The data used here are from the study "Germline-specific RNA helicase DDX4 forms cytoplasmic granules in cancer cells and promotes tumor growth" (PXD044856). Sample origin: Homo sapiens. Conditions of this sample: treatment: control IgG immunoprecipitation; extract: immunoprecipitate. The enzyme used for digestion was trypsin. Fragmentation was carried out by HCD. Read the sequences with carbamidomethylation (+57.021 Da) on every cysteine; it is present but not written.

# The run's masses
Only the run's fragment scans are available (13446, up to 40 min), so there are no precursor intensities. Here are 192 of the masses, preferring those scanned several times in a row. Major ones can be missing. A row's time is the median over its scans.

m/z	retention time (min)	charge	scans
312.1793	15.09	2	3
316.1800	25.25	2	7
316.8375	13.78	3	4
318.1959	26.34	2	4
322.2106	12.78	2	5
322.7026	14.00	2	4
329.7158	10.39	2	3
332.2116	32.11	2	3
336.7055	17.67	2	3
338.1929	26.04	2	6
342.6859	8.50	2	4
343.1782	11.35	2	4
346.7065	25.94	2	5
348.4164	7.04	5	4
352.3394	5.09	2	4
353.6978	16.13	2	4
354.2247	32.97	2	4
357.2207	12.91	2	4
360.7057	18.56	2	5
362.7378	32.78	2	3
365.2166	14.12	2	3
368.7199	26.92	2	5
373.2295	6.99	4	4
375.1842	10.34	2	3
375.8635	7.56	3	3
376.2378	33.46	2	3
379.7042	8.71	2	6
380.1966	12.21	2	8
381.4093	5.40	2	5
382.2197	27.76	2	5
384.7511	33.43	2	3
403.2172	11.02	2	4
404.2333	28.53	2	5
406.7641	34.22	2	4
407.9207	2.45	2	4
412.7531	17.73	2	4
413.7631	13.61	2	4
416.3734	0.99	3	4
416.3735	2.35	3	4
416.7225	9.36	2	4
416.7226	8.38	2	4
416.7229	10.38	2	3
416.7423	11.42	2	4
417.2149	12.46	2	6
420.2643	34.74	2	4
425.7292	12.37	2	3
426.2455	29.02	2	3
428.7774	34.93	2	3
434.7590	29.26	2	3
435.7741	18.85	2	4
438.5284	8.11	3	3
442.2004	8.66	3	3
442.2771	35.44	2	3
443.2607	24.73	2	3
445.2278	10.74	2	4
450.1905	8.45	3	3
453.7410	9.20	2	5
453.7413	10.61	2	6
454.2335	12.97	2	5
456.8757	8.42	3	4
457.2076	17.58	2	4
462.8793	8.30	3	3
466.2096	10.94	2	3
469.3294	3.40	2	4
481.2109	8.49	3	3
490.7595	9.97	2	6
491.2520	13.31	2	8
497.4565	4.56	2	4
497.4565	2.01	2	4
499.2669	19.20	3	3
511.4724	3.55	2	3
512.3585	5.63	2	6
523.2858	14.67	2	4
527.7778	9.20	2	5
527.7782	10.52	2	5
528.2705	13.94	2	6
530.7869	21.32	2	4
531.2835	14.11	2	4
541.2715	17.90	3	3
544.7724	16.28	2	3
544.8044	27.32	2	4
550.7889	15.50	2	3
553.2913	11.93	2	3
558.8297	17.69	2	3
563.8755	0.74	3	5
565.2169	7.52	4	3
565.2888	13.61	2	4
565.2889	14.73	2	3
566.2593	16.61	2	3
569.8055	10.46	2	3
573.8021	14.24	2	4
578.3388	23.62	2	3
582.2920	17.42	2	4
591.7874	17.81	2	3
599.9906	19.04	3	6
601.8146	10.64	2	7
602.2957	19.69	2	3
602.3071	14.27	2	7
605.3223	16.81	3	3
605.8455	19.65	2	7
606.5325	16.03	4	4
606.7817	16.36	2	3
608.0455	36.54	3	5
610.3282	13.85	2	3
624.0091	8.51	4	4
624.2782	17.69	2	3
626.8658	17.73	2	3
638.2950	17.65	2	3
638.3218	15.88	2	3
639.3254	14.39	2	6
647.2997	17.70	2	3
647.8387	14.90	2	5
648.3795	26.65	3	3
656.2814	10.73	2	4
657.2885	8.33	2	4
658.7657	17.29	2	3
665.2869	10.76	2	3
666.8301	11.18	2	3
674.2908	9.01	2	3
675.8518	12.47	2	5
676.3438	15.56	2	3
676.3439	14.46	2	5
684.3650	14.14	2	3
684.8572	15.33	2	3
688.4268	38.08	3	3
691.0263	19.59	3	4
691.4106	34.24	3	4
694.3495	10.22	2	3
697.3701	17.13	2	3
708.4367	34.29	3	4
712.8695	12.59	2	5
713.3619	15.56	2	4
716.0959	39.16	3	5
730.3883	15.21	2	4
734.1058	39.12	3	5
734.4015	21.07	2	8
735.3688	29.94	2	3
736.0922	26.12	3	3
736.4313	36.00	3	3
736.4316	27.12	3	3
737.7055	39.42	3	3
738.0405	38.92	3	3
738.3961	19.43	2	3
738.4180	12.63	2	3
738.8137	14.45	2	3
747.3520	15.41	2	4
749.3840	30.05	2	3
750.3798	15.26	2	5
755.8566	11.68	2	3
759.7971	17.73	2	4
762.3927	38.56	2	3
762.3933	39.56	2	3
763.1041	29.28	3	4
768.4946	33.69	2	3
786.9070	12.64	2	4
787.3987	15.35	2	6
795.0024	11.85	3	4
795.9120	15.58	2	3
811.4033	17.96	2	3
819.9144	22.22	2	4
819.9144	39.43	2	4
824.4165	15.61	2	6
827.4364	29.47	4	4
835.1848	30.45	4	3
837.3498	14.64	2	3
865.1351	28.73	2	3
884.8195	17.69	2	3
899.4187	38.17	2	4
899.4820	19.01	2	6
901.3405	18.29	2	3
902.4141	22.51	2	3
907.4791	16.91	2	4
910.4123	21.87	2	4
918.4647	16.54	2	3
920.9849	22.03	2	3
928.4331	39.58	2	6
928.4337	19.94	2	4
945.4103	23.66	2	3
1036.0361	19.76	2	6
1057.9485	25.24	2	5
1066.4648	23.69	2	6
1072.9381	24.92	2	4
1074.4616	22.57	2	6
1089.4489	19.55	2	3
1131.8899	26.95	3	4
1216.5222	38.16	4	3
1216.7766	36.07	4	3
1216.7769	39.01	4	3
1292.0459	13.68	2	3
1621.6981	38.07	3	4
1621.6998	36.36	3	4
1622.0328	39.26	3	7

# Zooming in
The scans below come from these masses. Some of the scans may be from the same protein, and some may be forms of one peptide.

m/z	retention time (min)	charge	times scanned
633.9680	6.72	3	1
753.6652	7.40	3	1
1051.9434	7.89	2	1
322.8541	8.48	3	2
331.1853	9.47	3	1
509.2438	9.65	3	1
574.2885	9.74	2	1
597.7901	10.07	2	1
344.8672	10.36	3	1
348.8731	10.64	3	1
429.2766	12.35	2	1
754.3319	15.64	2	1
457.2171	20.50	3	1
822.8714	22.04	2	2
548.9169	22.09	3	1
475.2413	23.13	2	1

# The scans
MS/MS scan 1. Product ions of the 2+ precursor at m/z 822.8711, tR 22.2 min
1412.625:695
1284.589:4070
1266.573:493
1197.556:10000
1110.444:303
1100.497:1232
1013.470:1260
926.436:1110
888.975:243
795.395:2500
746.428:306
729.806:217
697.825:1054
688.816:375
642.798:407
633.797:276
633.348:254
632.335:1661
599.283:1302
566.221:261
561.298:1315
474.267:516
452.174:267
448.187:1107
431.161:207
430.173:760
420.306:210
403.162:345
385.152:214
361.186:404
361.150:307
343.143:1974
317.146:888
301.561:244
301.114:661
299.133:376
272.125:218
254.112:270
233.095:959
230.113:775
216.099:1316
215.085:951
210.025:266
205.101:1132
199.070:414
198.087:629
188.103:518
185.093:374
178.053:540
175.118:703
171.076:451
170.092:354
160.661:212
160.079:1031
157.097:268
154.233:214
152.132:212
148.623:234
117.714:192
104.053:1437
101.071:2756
Plausible peptides: {"MTQSPSSMYASLGER": "99%"}
Peak identities: 1197.556 y11; 1284.589 y12; 101.071 imm(Q); 795.395 y7; 343.143 b3-H2O; 632.335 y6; 104.053 imm(M); 216.099 int(QS); 561.298 y5; 599.283 y11^2+; 1013.470 y9; 1100.497 y10; 205.101 a2; 926.436 y8; 448.187 b4; 697.825 y13-H2O^2+; 233.095 b2; 215.085 b2-H2O; 317.146 int(TQS); 230.113 int(TQ); 430.173 b4-H2O; 175.118 y1; 198.087 int(QS-H2O); 188.103 int(QS-CO); 474.267 y4; 642.798 y12^2+; 361.186 y3; 299.133 int(TQS-H2O); 185.093 int(SP); 403.162 int(PSSM); 361.150 b3; 633.797 y12-H2O^2+; 254.112 int(SPS-H2O); 157.097 int(SP-CO); 272.125 int(SPS); 431.161 b4-NH3

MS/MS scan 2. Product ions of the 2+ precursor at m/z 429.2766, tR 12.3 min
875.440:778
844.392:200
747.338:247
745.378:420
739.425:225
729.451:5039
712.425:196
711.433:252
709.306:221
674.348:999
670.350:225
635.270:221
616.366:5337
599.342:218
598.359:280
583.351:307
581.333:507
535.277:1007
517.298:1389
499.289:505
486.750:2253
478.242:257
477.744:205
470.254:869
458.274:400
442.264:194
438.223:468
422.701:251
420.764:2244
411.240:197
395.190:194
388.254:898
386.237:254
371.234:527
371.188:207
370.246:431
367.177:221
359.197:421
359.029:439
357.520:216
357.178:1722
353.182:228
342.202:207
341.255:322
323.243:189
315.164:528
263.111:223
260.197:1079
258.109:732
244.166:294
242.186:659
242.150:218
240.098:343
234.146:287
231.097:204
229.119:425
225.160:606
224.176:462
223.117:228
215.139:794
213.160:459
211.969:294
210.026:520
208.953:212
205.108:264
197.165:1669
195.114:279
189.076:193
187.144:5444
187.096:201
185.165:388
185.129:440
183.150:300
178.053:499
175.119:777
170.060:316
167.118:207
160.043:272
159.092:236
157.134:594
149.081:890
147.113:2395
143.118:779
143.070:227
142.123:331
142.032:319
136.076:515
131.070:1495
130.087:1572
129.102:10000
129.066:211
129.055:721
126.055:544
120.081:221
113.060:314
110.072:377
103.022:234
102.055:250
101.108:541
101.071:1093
Plausible peptides: {"KLVEQLK": "99%"}
Source protein: Guanine nucleotide-binding protein G(I)/G(S)/G(O) subunit gamma-2 (GNG2, P59768) (or a close relative)
Peak identities: 129.102 y1-H2O; 616.366 y5; 729.451 y6; 147.113 y1; 420.764 precursor-NH3^2+; 357.178 int(VEQ); 130.087 y1-NH3; 517.298 y4; 101.071 imm(Q); 260.197 y2; 388.254 y3; 242.186 b2; 225.160 b2-NH3; 101.108 a1; 581.333 b5-NH3; 499.289 y4-H2O; 224.176 b2-H2O; 370.246 y3-H2O; 341.255 b3; 598.359 b5; 711.433 b6; 102.055 imm(E); 599.342 y5-NH3; 342.202 int(LVE); 712.425 y6-NH3; 323.243 b3-H2O

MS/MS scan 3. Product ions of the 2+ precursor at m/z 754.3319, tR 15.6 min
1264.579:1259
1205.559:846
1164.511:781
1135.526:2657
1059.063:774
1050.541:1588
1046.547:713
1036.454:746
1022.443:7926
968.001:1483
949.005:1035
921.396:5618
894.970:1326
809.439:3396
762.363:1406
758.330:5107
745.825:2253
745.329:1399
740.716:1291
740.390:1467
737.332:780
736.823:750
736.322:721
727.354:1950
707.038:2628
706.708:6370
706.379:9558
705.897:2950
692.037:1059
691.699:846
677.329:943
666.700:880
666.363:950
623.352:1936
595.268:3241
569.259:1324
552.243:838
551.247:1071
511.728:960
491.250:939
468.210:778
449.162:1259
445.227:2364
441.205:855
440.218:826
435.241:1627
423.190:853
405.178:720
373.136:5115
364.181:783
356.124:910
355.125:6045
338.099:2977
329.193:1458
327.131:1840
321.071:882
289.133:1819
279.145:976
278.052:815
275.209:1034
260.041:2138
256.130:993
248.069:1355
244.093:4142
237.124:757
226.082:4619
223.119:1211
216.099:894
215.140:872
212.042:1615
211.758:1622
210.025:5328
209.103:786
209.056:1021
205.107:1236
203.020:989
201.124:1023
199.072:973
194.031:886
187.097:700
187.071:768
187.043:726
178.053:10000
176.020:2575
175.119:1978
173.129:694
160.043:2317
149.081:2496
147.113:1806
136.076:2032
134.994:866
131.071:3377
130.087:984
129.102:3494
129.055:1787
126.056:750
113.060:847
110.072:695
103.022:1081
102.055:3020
Plausible peptides: {"ENELTYYCCKK": "99%"}
Source protein: CD59 glycoprotein (CD59, P13987)
Peak identities: 1022.443 y7; 355.125 b3-H2O; 921.396 y6; 373.136 b3; 758.330 y5; 226.082 b2-H2O; 244.093 b2; 129.102 y1-H2O; 595.268 y4; 102.055 a1; 1135.526 y8; 745.825 precursor-NH3^2+; 136.076 imm(Y); 147.113 y1; 435.241 y3; 745.329 precursor-H2O^2+; 569.259 b5-H2O; 449.162 int(CCK); 1264.579 y9; 275.209 y2; 130.087 y1-NH3; 511.728 y7^2+; 216.099 a2; 468.210 b4-H2O

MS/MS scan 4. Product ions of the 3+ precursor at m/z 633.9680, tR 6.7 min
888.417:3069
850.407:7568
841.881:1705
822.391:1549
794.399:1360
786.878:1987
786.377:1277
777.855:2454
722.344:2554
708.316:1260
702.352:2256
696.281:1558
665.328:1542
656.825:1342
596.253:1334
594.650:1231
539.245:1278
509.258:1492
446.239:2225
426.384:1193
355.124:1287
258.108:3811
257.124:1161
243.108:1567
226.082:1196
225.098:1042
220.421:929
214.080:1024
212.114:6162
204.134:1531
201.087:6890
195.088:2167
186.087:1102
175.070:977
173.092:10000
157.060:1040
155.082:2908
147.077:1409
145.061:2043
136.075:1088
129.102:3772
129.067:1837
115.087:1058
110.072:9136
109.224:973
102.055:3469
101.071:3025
Plausible peptides: {"AEGAQNQGQKGEGAQNQGK": "99%"}
Source protein: Ribosome-binding protein 1 (RRBP1, Q9P2E9)
Peak identities: 173.092 a2; 850.407 y17^2+; 201.087 b2; 258.108 b3; 129.102 y1-H2O; 102.055 imm(E); 888.417 y9; 101.071 imm(Q); 722.344 y14^2+; 702.352 y7; 446.239 y4; 786.878 y15^2+ isotope; 129.067 int(GA); 243.108 int(QN); 665.328 y13^2+; 204.134 y2; 786.377 y15^2+; 257.124 int(GAQ); 186.087 int(QG)

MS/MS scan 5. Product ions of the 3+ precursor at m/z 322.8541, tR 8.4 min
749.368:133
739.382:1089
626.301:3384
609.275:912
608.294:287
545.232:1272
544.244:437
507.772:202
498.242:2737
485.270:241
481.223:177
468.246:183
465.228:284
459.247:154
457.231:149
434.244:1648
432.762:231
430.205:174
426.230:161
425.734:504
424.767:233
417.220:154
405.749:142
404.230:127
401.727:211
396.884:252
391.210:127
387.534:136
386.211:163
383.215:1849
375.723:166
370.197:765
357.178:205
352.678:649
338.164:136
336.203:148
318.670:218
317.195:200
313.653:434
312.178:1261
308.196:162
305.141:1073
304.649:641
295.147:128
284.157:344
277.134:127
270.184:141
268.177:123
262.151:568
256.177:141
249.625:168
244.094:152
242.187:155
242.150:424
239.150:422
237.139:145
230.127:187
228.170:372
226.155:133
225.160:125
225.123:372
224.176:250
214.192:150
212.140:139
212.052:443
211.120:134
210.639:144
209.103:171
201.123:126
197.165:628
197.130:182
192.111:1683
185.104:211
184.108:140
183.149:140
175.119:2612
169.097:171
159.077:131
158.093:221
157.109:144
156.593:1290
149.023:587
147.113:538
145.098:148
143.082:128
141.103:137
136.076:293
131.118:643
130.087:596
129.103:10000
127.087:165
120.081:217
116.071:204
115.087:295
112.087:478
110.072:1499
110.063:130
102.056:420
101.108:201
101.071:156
Plausible peptides: {"VKIQDAHR": "99%"}
Source protein: WD repeat-containing protein 1 (WDR1, O75083)
Peak identities: 626.301 y5; 498.242 y4; 175.119 y1; 383.215 y3; 192.111 y3^2+; 434.244 y7^2+; 110.072 imm(H); 156.593 y2^2+; 312.178 y2; 739.382 y6; 305.141 y5-NH3^2+; 609.275 y5-NH3; 370.197 y6^2+; 304.649 y5-H2O^2+; 425.734 y7-NH3^2+; 112.087 imm(R-NH3); 313.653 y5^2+; 242.150 int(IQ); 228.170 b2; 284.157 b5-NH3^2+; 608.294 y5-H2O; 485.270 int(KIQD); 158.093 y1-NH3; 357.178 int(IQD); 101.108 imm(K); 209.103 int(AH); 249.625 y4^2+; 101.071 imm(Q); 242.187 int(KI); 244.094 int(QD); 214.192 int(KI-CO); 157.109 y1-H2O; 226.155 b4-H2O^2+

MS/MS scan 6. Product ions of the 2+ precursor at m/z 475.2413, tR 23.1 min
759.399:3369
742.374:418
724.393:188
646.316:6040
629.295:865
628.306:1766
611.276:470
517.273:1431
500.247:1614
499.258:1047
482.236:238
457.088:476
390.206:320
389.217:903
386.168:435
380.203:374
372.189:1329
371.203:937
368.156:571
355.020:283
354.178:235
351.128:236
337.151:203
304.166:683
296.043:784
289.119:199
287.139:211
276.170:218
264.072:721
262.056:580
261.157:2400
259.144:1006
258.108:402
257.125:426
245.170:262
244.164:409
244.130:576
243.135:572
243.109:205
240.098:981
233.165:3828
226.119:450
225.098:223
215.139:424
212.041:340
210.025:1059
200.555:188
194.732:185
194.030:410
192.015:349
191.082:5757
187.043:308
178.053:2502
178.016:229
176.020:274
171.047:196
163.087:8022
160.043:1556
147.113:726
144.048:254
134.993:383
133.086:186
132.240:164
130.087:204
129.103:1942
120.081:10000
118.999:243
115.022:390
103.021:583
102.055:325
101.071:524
Plausible peptides: no confident match

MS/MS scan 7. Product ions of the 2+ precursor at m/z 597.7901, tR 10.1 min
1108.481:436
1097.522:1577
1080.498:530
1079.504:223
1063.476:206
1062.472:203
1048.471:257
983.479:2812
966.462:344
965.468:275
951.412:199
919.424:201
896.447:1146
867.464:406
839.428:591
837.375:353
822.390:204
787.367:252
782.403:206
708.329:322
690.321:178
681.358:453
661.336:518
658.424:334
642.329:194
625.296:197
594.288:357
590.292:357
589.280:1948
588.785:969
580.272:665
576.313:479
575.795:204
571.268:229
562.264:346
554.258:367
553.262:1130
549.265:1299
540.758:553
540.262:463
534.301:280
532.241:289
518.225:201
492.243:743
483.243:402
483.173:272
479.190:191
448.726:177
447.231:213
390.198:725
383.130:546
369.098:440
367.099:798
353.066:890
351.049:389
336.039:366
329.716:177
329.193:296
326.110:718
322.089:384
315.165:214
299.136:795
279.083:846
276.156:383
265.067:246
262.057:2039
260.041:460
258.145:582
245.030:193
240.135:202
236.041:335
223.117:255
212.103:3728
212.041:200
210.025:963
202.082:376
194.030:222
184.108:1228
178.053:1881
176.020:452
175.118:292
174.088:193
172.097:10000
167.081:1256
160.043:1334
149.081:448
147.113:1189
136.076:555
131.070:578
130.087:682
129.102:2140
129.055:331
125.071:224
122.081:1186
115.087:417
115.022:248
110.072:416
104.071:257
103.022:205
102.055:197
Plausible peptides: {"PNSGGTKYNEK": "99%"}
Peak identities: 212.103 b2; 983.479 y9; 129.102 y1-H2O; 589.280 precursor-NH3^2+; 1097.522 y10; 549.265 y10^2+; 184.108 a2; 147.113 y1; 896.447 y8; 553.262 y4; 588.785 precursor-H2O^2+; 299.136 b3; 492.243 y9^2+; 390.198 y3; 130.087 y1-NH3; 839.428 y7; 258.145 y2-H2O; 136.076 imm(Y); 540.758 y10-NH3^2+; 1080.498 y10-NH3; 540.262 y10-H2O^2+; 681.358 y5; 483.243 y9-H2O^2+; 276.156 y2; 202.082 int(SGG); 966.462 y9-NH3; 965.468 y9-H2O; 1048.471 b10; 787.367 b8-H2O; 1079.504 y10-H2O; 782.403 y6; 919.424 b9; 102.055 imm(E); 625.296 b7-NH3; 448.726 y8^2+

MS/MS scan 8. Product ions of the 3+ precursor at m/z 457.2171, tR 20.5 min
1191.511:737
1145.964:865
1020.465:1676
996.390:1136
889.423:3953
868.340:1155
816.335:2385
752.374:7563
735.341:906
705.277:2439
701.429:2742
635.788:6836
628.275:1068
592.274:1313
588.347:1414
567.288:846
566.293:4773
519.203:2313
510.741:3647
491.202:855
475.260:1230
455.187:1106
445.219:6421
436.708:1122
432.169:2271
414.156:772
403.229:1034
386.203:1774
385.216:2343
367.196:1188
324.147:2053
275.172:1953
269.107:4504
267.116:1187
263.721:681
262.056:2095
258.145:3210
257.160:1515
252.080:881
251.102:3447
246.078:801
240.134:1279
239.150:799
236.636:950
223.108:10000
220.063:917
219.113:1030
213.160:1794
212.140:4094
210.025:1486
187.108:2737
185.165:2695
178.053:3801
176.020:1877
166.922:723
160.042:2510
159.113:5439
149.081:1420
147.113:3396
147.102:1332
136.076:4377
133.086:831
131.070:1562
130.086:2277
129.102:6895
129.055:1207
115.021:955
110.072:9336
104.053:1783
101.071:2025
Plausible peptides: {"VSYMHWYQQK": "99%"}
Peak identities: 223.108 int(SY-CO); 110.072 imm(H); 752.374 y5; 129.102 y1-H2O; 635.788 y9^2+; 445.219 y6^2+; 159.113 a2; 566.293 y4; 269.107 int(MH); 136.076 imm(Y); 889.423 y6; 510.741 y7^2+; 251.102 int(SY); 147.113 y1; 258.145 y2-NH3; 187.108 b2; 519.203 int(SYMH); 130.086 y1-NH3; 432.169 int(YMH); 324.147 int(HW); 101.071 imm(Q); 275.172 y2; 104.053 imm(M); 386.203 y3-NH3; 1020.465 y7; 257.160 y2-H2O; 592.274 y8^2+; 436.708 y6-NH3^2+; 455.187 int(MHW); 403.229 y3; 735.341 y5-NH3

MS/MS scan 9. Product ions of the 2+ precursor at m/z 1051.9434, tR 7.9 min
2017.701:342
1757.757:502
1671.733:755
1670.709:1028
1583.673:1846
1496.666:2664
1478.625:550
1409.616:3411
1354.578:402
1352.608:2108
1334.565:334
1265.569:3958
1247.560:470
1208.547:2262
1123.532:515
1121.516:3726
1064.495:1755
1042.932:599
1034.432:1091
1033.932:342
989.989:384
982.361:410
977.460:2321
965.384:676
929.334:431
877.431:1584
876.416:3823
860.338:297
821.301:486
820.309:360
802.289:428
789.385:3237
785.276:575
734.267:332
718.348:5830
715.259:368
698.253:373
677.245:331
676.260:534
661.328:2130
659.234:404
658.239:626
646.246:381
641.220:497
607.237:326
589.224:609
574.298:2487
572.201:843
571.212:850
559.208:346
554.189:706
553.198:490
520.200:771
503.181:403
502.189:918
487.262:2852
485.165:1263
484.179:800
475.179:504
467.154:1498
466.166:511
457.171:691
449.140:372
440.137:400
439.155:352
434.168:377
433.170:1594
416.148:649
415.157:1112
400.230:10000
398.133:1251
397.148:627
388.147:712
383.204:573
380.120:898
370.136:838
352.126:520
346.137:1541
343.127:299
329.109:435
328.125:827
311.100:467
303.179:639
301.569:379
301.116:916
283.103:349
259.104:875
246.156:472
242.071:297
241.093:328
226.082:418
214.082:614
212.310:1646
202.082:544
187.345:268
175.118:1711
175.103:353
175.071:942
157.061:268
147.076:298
Plausible peptides: {"SSGNSSSSGSGSGSTSAGSSSPGAR": "99%"}
Source protein: Aspartyl/asparaginyl beta-hydroxylase (ASPH, Q12797)
Peak identities: 400.230 y4; 718.348 y8; 1265.569 y15; 876.416 y10; 1121.516 y13; 1409.616 y17; 789.385 y9; 487.262 y5; 1496.666 y18; 574.298 y6; 977.460 y11; 1208.547 y14; 661.328 y7; 1352.608 y16; 1583.673 y19; 1064.495 y12; 175.118 y1; 433.170 b5; 346.137 b4; 415.157 b5-H2O; 1670.709 y20; 175.071 b2; 502.189 b6-H2O; 259.104 int(SGN); 328.125 b4-H2O; 520.200 b6; 416.148 b5-NH3; 303.179 y3; 214.082 b3-H2O; 589.224 b7-H2O; 1042.932 precursor-H2O^2+; 383.204 y4-NH3; 1478.625 y18-H2O; 202.082 int(NS); 676.260 b8-H2O; 1757.757 y21; 821.301 b10-NH3; 246.156 y2; 1247.560 y15-H2O; 329.109 b4-NH3; 982.361 b12; 503.181 b6-NH3; 820.309 b10-H2O; 734.267 b9-NH3; 677.245 b8-NH3; 241.093 int(SGN-H2O); 607.237 b7; 147.076 a2; 157.061 b2-H2O

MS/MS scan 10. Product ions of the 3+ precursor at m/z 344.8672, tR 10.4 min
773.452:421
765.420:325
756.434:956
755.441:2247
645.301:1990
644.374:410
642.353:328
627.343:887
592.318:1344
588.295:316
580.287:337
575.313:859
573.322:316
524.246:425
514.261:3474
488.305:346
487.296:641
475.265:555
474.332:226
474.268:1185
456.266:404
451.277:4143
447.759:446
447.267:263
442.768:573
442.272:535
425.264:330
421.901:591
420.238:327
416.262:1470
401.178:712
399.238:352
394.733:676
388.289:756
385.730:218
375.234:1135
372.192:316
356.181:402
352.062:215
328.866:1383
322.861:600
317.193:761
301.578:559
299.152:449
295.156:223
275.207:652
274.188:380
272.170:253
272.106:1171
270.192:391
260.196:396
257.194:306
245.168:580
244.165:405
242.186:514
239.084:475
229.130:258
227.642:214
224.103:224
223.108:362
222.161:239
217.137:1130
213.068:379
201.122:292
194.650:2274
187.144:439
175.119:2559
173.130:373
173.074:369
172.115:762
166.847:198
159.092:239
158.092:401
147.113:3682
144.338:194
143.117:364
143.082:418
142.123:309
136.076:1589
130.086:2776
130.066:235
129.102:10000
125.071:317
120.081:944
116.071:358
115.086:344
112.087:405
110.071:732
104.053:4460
Plausible peptides: {"MLREDLKK": "98%"}
Source protein: Signal-induced proliferation-associated 1-like protein 1 (SIPA1L1, O43166)
Peak identities: 129.102 y1-H2O; 104.053 imm(M); 451.277 y7^2+; 147.113 y1; 514.261 int(LRED); 130.086 y1-NH3; 194.650 y3^2+; 645.301 b5; 217.137 a2; 388.289 y3; 401.178 int(RED); 394.733 y6^2+; 275.207 y2; 442.768 y7-NH3^2+; 442.272 y7-H2O^2+; 112.087 imm(R-NH3); 399.238 int(LRE); 201.122 b3^2+; 385.730 y6-H2O^2+

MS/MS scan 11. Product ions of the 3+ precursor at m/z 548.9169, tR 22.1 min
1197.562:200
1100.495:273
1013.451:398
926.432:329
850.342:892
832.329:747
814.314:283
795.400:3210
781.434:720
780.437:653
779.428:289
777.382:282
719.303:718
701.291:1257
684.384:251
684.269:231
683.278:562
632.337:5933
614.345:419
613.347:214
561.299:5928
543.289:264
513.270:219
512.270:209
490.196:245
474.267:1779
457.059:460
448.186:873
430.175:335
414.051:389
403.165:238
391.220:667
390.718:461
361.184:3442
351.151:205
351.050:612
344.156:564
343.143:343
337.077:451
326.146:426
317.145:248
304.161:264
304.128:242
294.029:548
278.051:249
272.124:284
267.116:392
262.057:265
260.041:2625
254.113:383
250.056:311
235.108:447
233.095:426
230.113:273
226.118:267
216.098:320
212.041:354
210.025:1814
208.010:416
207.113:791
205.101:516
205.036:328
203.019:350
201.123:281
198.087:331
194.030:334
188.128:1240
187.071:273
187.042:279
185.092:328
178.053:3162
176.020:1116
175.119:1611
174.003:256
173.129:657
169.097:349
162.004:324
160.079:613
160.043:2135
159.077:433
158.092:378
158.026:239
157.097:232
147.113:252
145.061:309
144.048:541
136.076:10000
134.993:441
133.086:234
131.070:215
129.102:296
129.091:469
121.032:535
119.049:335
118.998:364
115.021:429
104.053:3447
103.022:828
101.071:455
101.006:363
The same neutral mass as scan 1, in a different charge state and at about the same time. The peaks in common include that scan's y3, y4, y5, y6, y7, y8, y10 and y11.
Plausible peptides: {"MTQSPSSMYASLGER": "99%"}
Peak identities: 136.076 imm(Y); 632.337 y6; 561.299 y5; 104.053 imm(M); 361.184 y3; 795.400 y7; 474.267 y4; 175.119 y1; 701.291 b7-H2O; 850.342 b8; 448.186 b4; 207.113 int(YA-CO); 832.329 b8-H2O; 719.303 b7; 173.129 int(SL-CO); 344.156 y3-NH3; 205.101 a2; 101.071 imm(Q); 235.108 int(YA); 159.077 int(AS); 233.095 b2; 254.113 int(SPS-H2O); 158.092 y1-NH3; 343.143 b3-H2O; 430.175 b4-H2O; 198.087 int(QS-H2O); 926.432 y8; 185.092 int(SP); 216.098 int(QS); 272.124 int(SPS); 777.382 y7-H2O; 201.123 int(SL); 1100.495 y10; 230.113 int(TQ); 187.071 int(GE); 304.161 y2; 543.289 y5-H2O; 317.145 int(TQS); 403.165 int(PSSM); 157.097 int(SP-CO); 1197.562 y11

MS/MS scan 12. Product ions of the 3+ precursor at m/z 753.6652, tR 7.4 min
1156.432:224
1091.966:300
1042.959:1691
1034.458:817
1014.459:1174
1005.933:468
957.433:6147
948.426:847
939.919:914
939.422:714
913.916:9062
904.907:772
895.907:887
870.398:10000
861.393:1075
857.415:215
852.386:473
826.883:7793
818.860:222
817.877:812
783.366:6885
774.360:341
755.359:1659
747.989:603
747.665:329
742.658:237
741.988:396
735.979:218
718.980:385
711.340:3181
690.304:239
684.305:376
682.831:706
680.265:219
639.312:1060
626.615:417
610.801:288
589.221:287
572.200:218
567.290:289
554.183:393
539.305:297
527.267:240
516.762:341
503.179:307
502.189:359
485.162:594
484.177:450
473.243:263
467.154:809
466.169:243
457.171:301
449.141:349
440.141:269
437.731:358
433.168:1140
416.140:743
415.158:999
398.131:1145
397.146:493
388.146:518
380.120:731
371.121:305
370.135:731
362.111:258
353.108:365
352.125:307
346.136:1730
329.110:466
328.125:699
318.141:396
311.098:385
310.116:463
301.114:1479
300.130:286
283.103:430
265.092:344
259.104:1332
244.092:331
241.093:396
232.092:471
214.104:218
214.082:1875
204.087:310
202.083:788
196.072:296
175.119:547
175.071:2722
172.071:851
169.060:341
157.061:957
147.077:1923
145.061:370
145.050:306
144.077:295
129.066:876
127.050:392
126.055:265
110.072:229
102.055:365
Against scan 9, the neutral mass is about 156.10 Da heavier. Recurring here: that scan's b2, b4, b5 and y1.
Plausible peptides: {"SSGNSSSSGSGSGSTSAGSSSPGARR": "99%"}
Source protein: Aspartyl/asparaginyl beta-hydroxylase (ASPH, Q12797)
Peak identities: 870.398 y20^2+; 913.916 y21^2+; 826.883 y19^2+; 783.366 y18^2+; 957.433 y22^2+; 711.340 y16^2+; 175.071 b2; 147.077 a2; 214.082 b3-H2O; 346.136 b4; 259.104 int(SGN); 1014.459 y23^2+; 433.168 b5; 861.393 y20-H2O^2+; 639.312 y14^2+; 415.158 b5-H2O; 157.061 b2-H2O; 129.066 int(AG); 172.071 int(GN); 948.426 y22-H2O^2+; 1034.458 y24-NH3^2+; 817.877 y19-H2O^2+; 202.083 int(NS); 904.907 y21-H2O^2+; 416.140 b5-NH3; 682.831 y15^2+; 328.125 b4-H2O; 747.989 precursor-NH3^3+; 175.119 y1; 232.092 b3; 1005.933 y23-NH3^2+; 329.110 b4-NH3; 241.093 int(SGN-H2O); 318.141 a4; 127.050 int(SG-H2O); 145.061 int(SG); 502.189 b6-H2O; 437.731 y9^2+; 516.762 y11^2+; 774.360 y18-H2O^2+; 747.665 precursor-H2O^3+; 539.305 y5-NH3; 144.077 int(GN-CO); 567.290 y12^2+; 610.801 y13^2+; 589.221 b7-H2O; 473.243 y10^2+; 857.415 y9-NH3

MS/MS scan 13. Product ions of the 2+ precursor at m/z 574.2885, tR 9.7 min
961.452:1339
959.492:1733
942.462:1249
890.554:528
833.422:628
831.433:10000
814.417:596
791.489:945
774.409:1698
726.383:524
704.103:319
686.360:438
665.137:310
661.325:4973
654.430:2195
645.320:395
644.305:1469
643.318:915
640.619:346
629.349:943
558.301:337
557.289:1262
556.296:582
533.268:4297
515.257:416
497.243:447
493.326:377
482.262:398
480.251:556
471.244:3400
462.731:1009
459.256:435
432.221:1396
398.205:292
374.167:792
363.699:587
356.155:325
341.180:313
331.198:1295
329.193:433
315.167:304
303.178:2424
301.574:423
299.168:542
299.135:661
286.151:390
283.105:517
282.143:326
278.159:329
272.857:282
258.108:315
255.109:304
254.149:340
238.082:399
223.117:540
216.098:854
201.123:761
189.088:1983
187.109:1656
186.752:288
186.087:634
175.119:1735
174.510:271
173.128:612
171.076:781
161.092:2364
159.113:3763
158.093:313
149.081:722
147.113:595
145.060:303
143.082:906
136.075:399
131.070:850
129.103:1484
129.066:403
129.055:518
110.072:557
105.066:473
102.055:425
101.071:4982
Plausible peptides: {"TSQGLETQQR": "99%"}
Source protein: Complement C3 (C3, Q2UVX4, Bos taurus), a common contaminant
Peak identities: 831.433 y7; 101.071 imm(Q); 661.325 y5; 471.244 y8-H2O^2+; 303.178 y2; 161.092 a2; 189.088 b2; 175.119 y1; 959.492 y8; 774.409 y6; 644.305 y5-NH3; 942.462 y8-NH3; 643.318 y5-H2O; 216.098 int(SQ); 374.167 b4; 171.076 b2-H2O; 299.135 b3-H2O; 186.087 int(QG); 480.251 y8^2+; 102.055 imm(E); 515.257 y4-NH3; 286.151 y2-NH3; 356.155 b4-H2O; 158.093 y1-NH3

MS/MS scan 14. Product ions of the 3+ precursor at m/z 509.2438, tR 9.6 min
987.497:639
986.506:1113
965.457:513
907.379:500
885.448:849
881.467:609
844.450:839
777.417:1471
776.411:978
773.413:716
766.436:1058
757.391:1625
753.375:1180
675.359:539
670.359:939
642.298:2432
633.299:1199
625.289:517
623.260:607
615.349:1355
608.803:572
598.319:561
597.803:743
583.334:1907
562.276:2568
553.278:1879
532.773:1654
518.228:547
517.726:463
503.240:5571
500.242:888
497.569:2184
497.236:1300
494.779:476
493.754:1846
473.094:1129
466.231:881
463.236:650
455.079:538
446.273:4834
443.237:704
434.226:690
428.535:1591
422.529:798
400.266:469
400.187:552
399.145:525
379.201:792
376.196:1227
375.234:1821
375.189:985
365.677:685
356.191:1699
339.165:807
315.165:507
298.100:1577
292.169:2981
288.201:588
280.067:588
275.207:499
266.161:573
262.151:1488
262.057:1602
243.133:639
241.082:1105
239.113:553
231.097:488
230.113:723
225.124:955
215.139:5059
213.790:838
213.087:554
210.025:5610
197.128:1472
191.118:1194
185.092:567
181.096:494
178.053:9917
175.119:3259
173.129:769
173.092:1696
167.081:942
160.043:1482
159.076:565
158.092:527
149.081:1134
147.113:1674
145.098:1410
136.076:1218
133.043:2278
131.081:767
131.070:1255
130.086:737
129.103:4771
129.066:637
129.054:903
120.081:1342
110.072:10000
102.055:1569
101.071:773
Plausible peptides: {"ELCHTQSSHASLR": "99%"}
Source protein: Ribosome-binding protein 1 (RRBP1, Q9P2E9)
Peak identities: 110.072 imm(H); 503.240 precursor-H2O^3+; 215.139 a2; 446.273 y4; 175.119 y1; 292.169 y5^2+; 562.276 y10^2+; 642.298 y11^2+; 133.043 imm(C(cam)); 583.334 y5; 553.278 y10-H2O^2+; 493.754 y9^2+; 375.234 y3; 757.391 y7; 428.535 y11^3+; 102.055 a1; 633.299 y11-H2O^2+; 986.506 y9; 375.189 y10^3+; 225.124 b2-H2O; 670.359 y6; 466.231 y12^3+; 885.448 y8; 379.201 y7^2+; 101.071 imm(Q); 443.237 y8^2+; 434.226 y8-H2O^2+; 243.133 b2; 623.260 b5-H2O; 288.201 y2; 158.092 y1-NH3; 399.145 int(CHT)

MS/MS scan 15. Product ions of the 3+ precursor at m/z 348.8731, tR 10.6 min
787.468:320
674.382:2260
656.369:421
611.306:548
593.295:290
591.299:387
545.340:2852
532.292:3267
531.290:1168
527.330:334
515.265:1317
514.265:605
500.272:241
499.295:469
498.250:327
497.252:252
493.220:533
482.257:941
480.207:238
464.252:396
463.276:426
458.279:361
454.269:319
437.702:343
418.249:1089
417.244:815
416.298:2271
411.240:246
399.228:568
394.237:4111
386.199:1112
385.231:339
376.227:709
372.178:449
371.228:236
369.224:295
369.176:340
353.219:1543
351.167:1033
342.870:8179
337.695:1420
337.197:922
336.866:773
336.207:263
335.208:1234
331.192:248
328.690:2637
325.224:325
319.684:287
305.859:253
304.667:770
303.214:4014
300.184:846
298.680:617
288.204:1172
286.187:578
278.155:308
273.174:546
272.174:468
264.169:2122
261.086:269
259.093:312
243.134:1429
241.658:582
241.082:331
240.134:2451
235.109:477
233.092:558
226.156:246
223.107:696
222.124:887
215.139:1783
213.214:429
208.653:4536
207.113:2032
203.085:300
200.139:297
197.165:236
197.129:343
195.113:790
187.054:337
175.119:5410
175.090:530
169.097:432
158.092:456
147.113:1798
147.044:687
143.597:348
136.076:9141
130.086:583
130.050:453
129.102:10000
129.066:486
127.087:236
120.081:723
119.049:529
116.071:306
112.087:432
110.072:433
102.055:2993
Plausible peptides: {"EKLEELKR": "99%"}
Source protein: Putative RNA-binding protein Luc7-like 2 (LUC7L2, Q9Y383)
Peak identities: 342.870 precursor-H2O^3+; 175.119 y1; 208.653 y3^2+; 394.237 y6^2+; 303.214 y2; 102.055 a1; 545.340 y4; 328.690 y5-H2O^2+; 240.134 b2-H2O; 416.298 y3; 674.382 y5; 264.169 y4-H2O^2+; 215.139 int(LE-CO); 353.219 b3-H2O; 243.134 int(LE); 337.695 y5^2+; 482.257 b4-H2O; 286.187 y2-NH3; 611.306 b5-H2O; 273.174 y4^2+; 158.092 y1-NH3; 372.178 int(LEE); 112.087 imm(R-NH3); 656.369 y5-H2O; 458.279 y7^2+; 143.597 y2-NH3^2+; 385.231 y6-H2O^2+; 527.330 y4-H2O; 241.082 int(EE-H2O); 787.468 y6; 259.093 int(EE); 200.139 y3-NH3^2+; 305.859 y7^3+; 500.272 b4; 371.228 b3

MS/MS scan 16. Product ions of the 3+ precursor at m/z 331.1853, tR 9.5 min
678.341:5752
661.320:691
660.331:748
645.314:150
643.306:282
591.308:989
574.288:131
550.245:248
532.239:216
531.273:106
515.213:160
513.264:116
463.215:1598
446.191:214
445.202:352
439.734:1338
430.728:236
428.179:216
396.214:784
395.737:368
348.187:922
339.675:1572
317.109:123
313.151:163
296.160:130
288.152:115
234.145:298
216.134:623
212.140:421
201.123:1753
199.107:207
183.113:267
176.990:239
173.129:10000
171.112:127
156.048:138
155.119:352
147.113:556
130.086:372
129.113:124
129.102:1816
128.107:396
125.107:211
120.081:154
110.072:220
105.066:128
Plausible peptides: {"LSISKDNSK": "98%"}
Peak identities: 173.129 a2; 678.341 y6; 129.102 y1-H2O; 201.123 b2; 463.215 y4; 339.675 y6^2+; 439.734 y8^2+; 591.308 y5; 348.187 y3; 396.214 y7^2+; 660.331 y6-H2O; 661.320 y6-NH3; 216.134 y2-H2O; 147.113 y1; 130.086 y1-NH3; 445.202 y4-H2O; 234.145 y2; 183.113 b2-H2O; 430.728 y8-H2O^2+; 446.191 y4-NH3; 574.288 y5-NH3; 296.160 y5^2+; 317.109 int(DNS)

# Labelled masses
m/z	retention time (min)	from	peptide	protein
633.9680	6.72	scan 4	AEGAQNQGQKGEGAQNQGK	RRBP1
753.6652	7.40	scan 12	SSGNSSSSGSGSGSTSAGSSSPGARR	ASPH
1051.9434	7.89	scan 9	SSGNSSSSGSGSGSTSAGSSSPGAR	ASPH
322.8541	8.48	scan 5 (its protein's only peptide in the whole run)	VKIQDAHR	WDR1 (rests on one peptide)
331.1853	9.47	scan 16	LSISKDNSK	-
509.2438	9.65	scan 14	ELCHTQSSHASLR	RRBP1
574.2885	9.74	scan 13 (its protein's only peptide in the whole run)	TSQGLETQQR	C3 of Bos taurus, a contaminant (rests on one peptide)
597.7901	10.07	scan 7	PNSGGTKYNEK	-
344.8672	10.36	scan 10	MLREDLKK	SIPA1L1
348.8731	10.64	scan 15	EKLEELKR	LUC7L2
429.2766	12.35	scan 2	KLVEQLK	GNG2 (or a close relative)
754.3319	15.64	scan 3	ENELTYYCCKK	CD59
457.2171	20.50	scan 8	VSYMHWYQQK	-
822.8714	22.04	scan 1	MTQSPSSMYASLGER	-
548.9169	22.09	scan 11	MTQSPSSMYASLGER	-
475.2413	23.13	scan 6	unassigned	-

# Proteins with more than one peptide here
- Scans 4 and 14: 2 peptides of Ribosome-binding protein 1 (RRBP1, Q9P2E9). These scans cover residues 502-520 and 890-902 of its 1410 residues.
- Scans 9 and 12: 2 peptides of Aspartyl/asparaginyl beta-hydroxylase (ASPH, Q12797). These scans cover residues 9-34 of its 758 residues.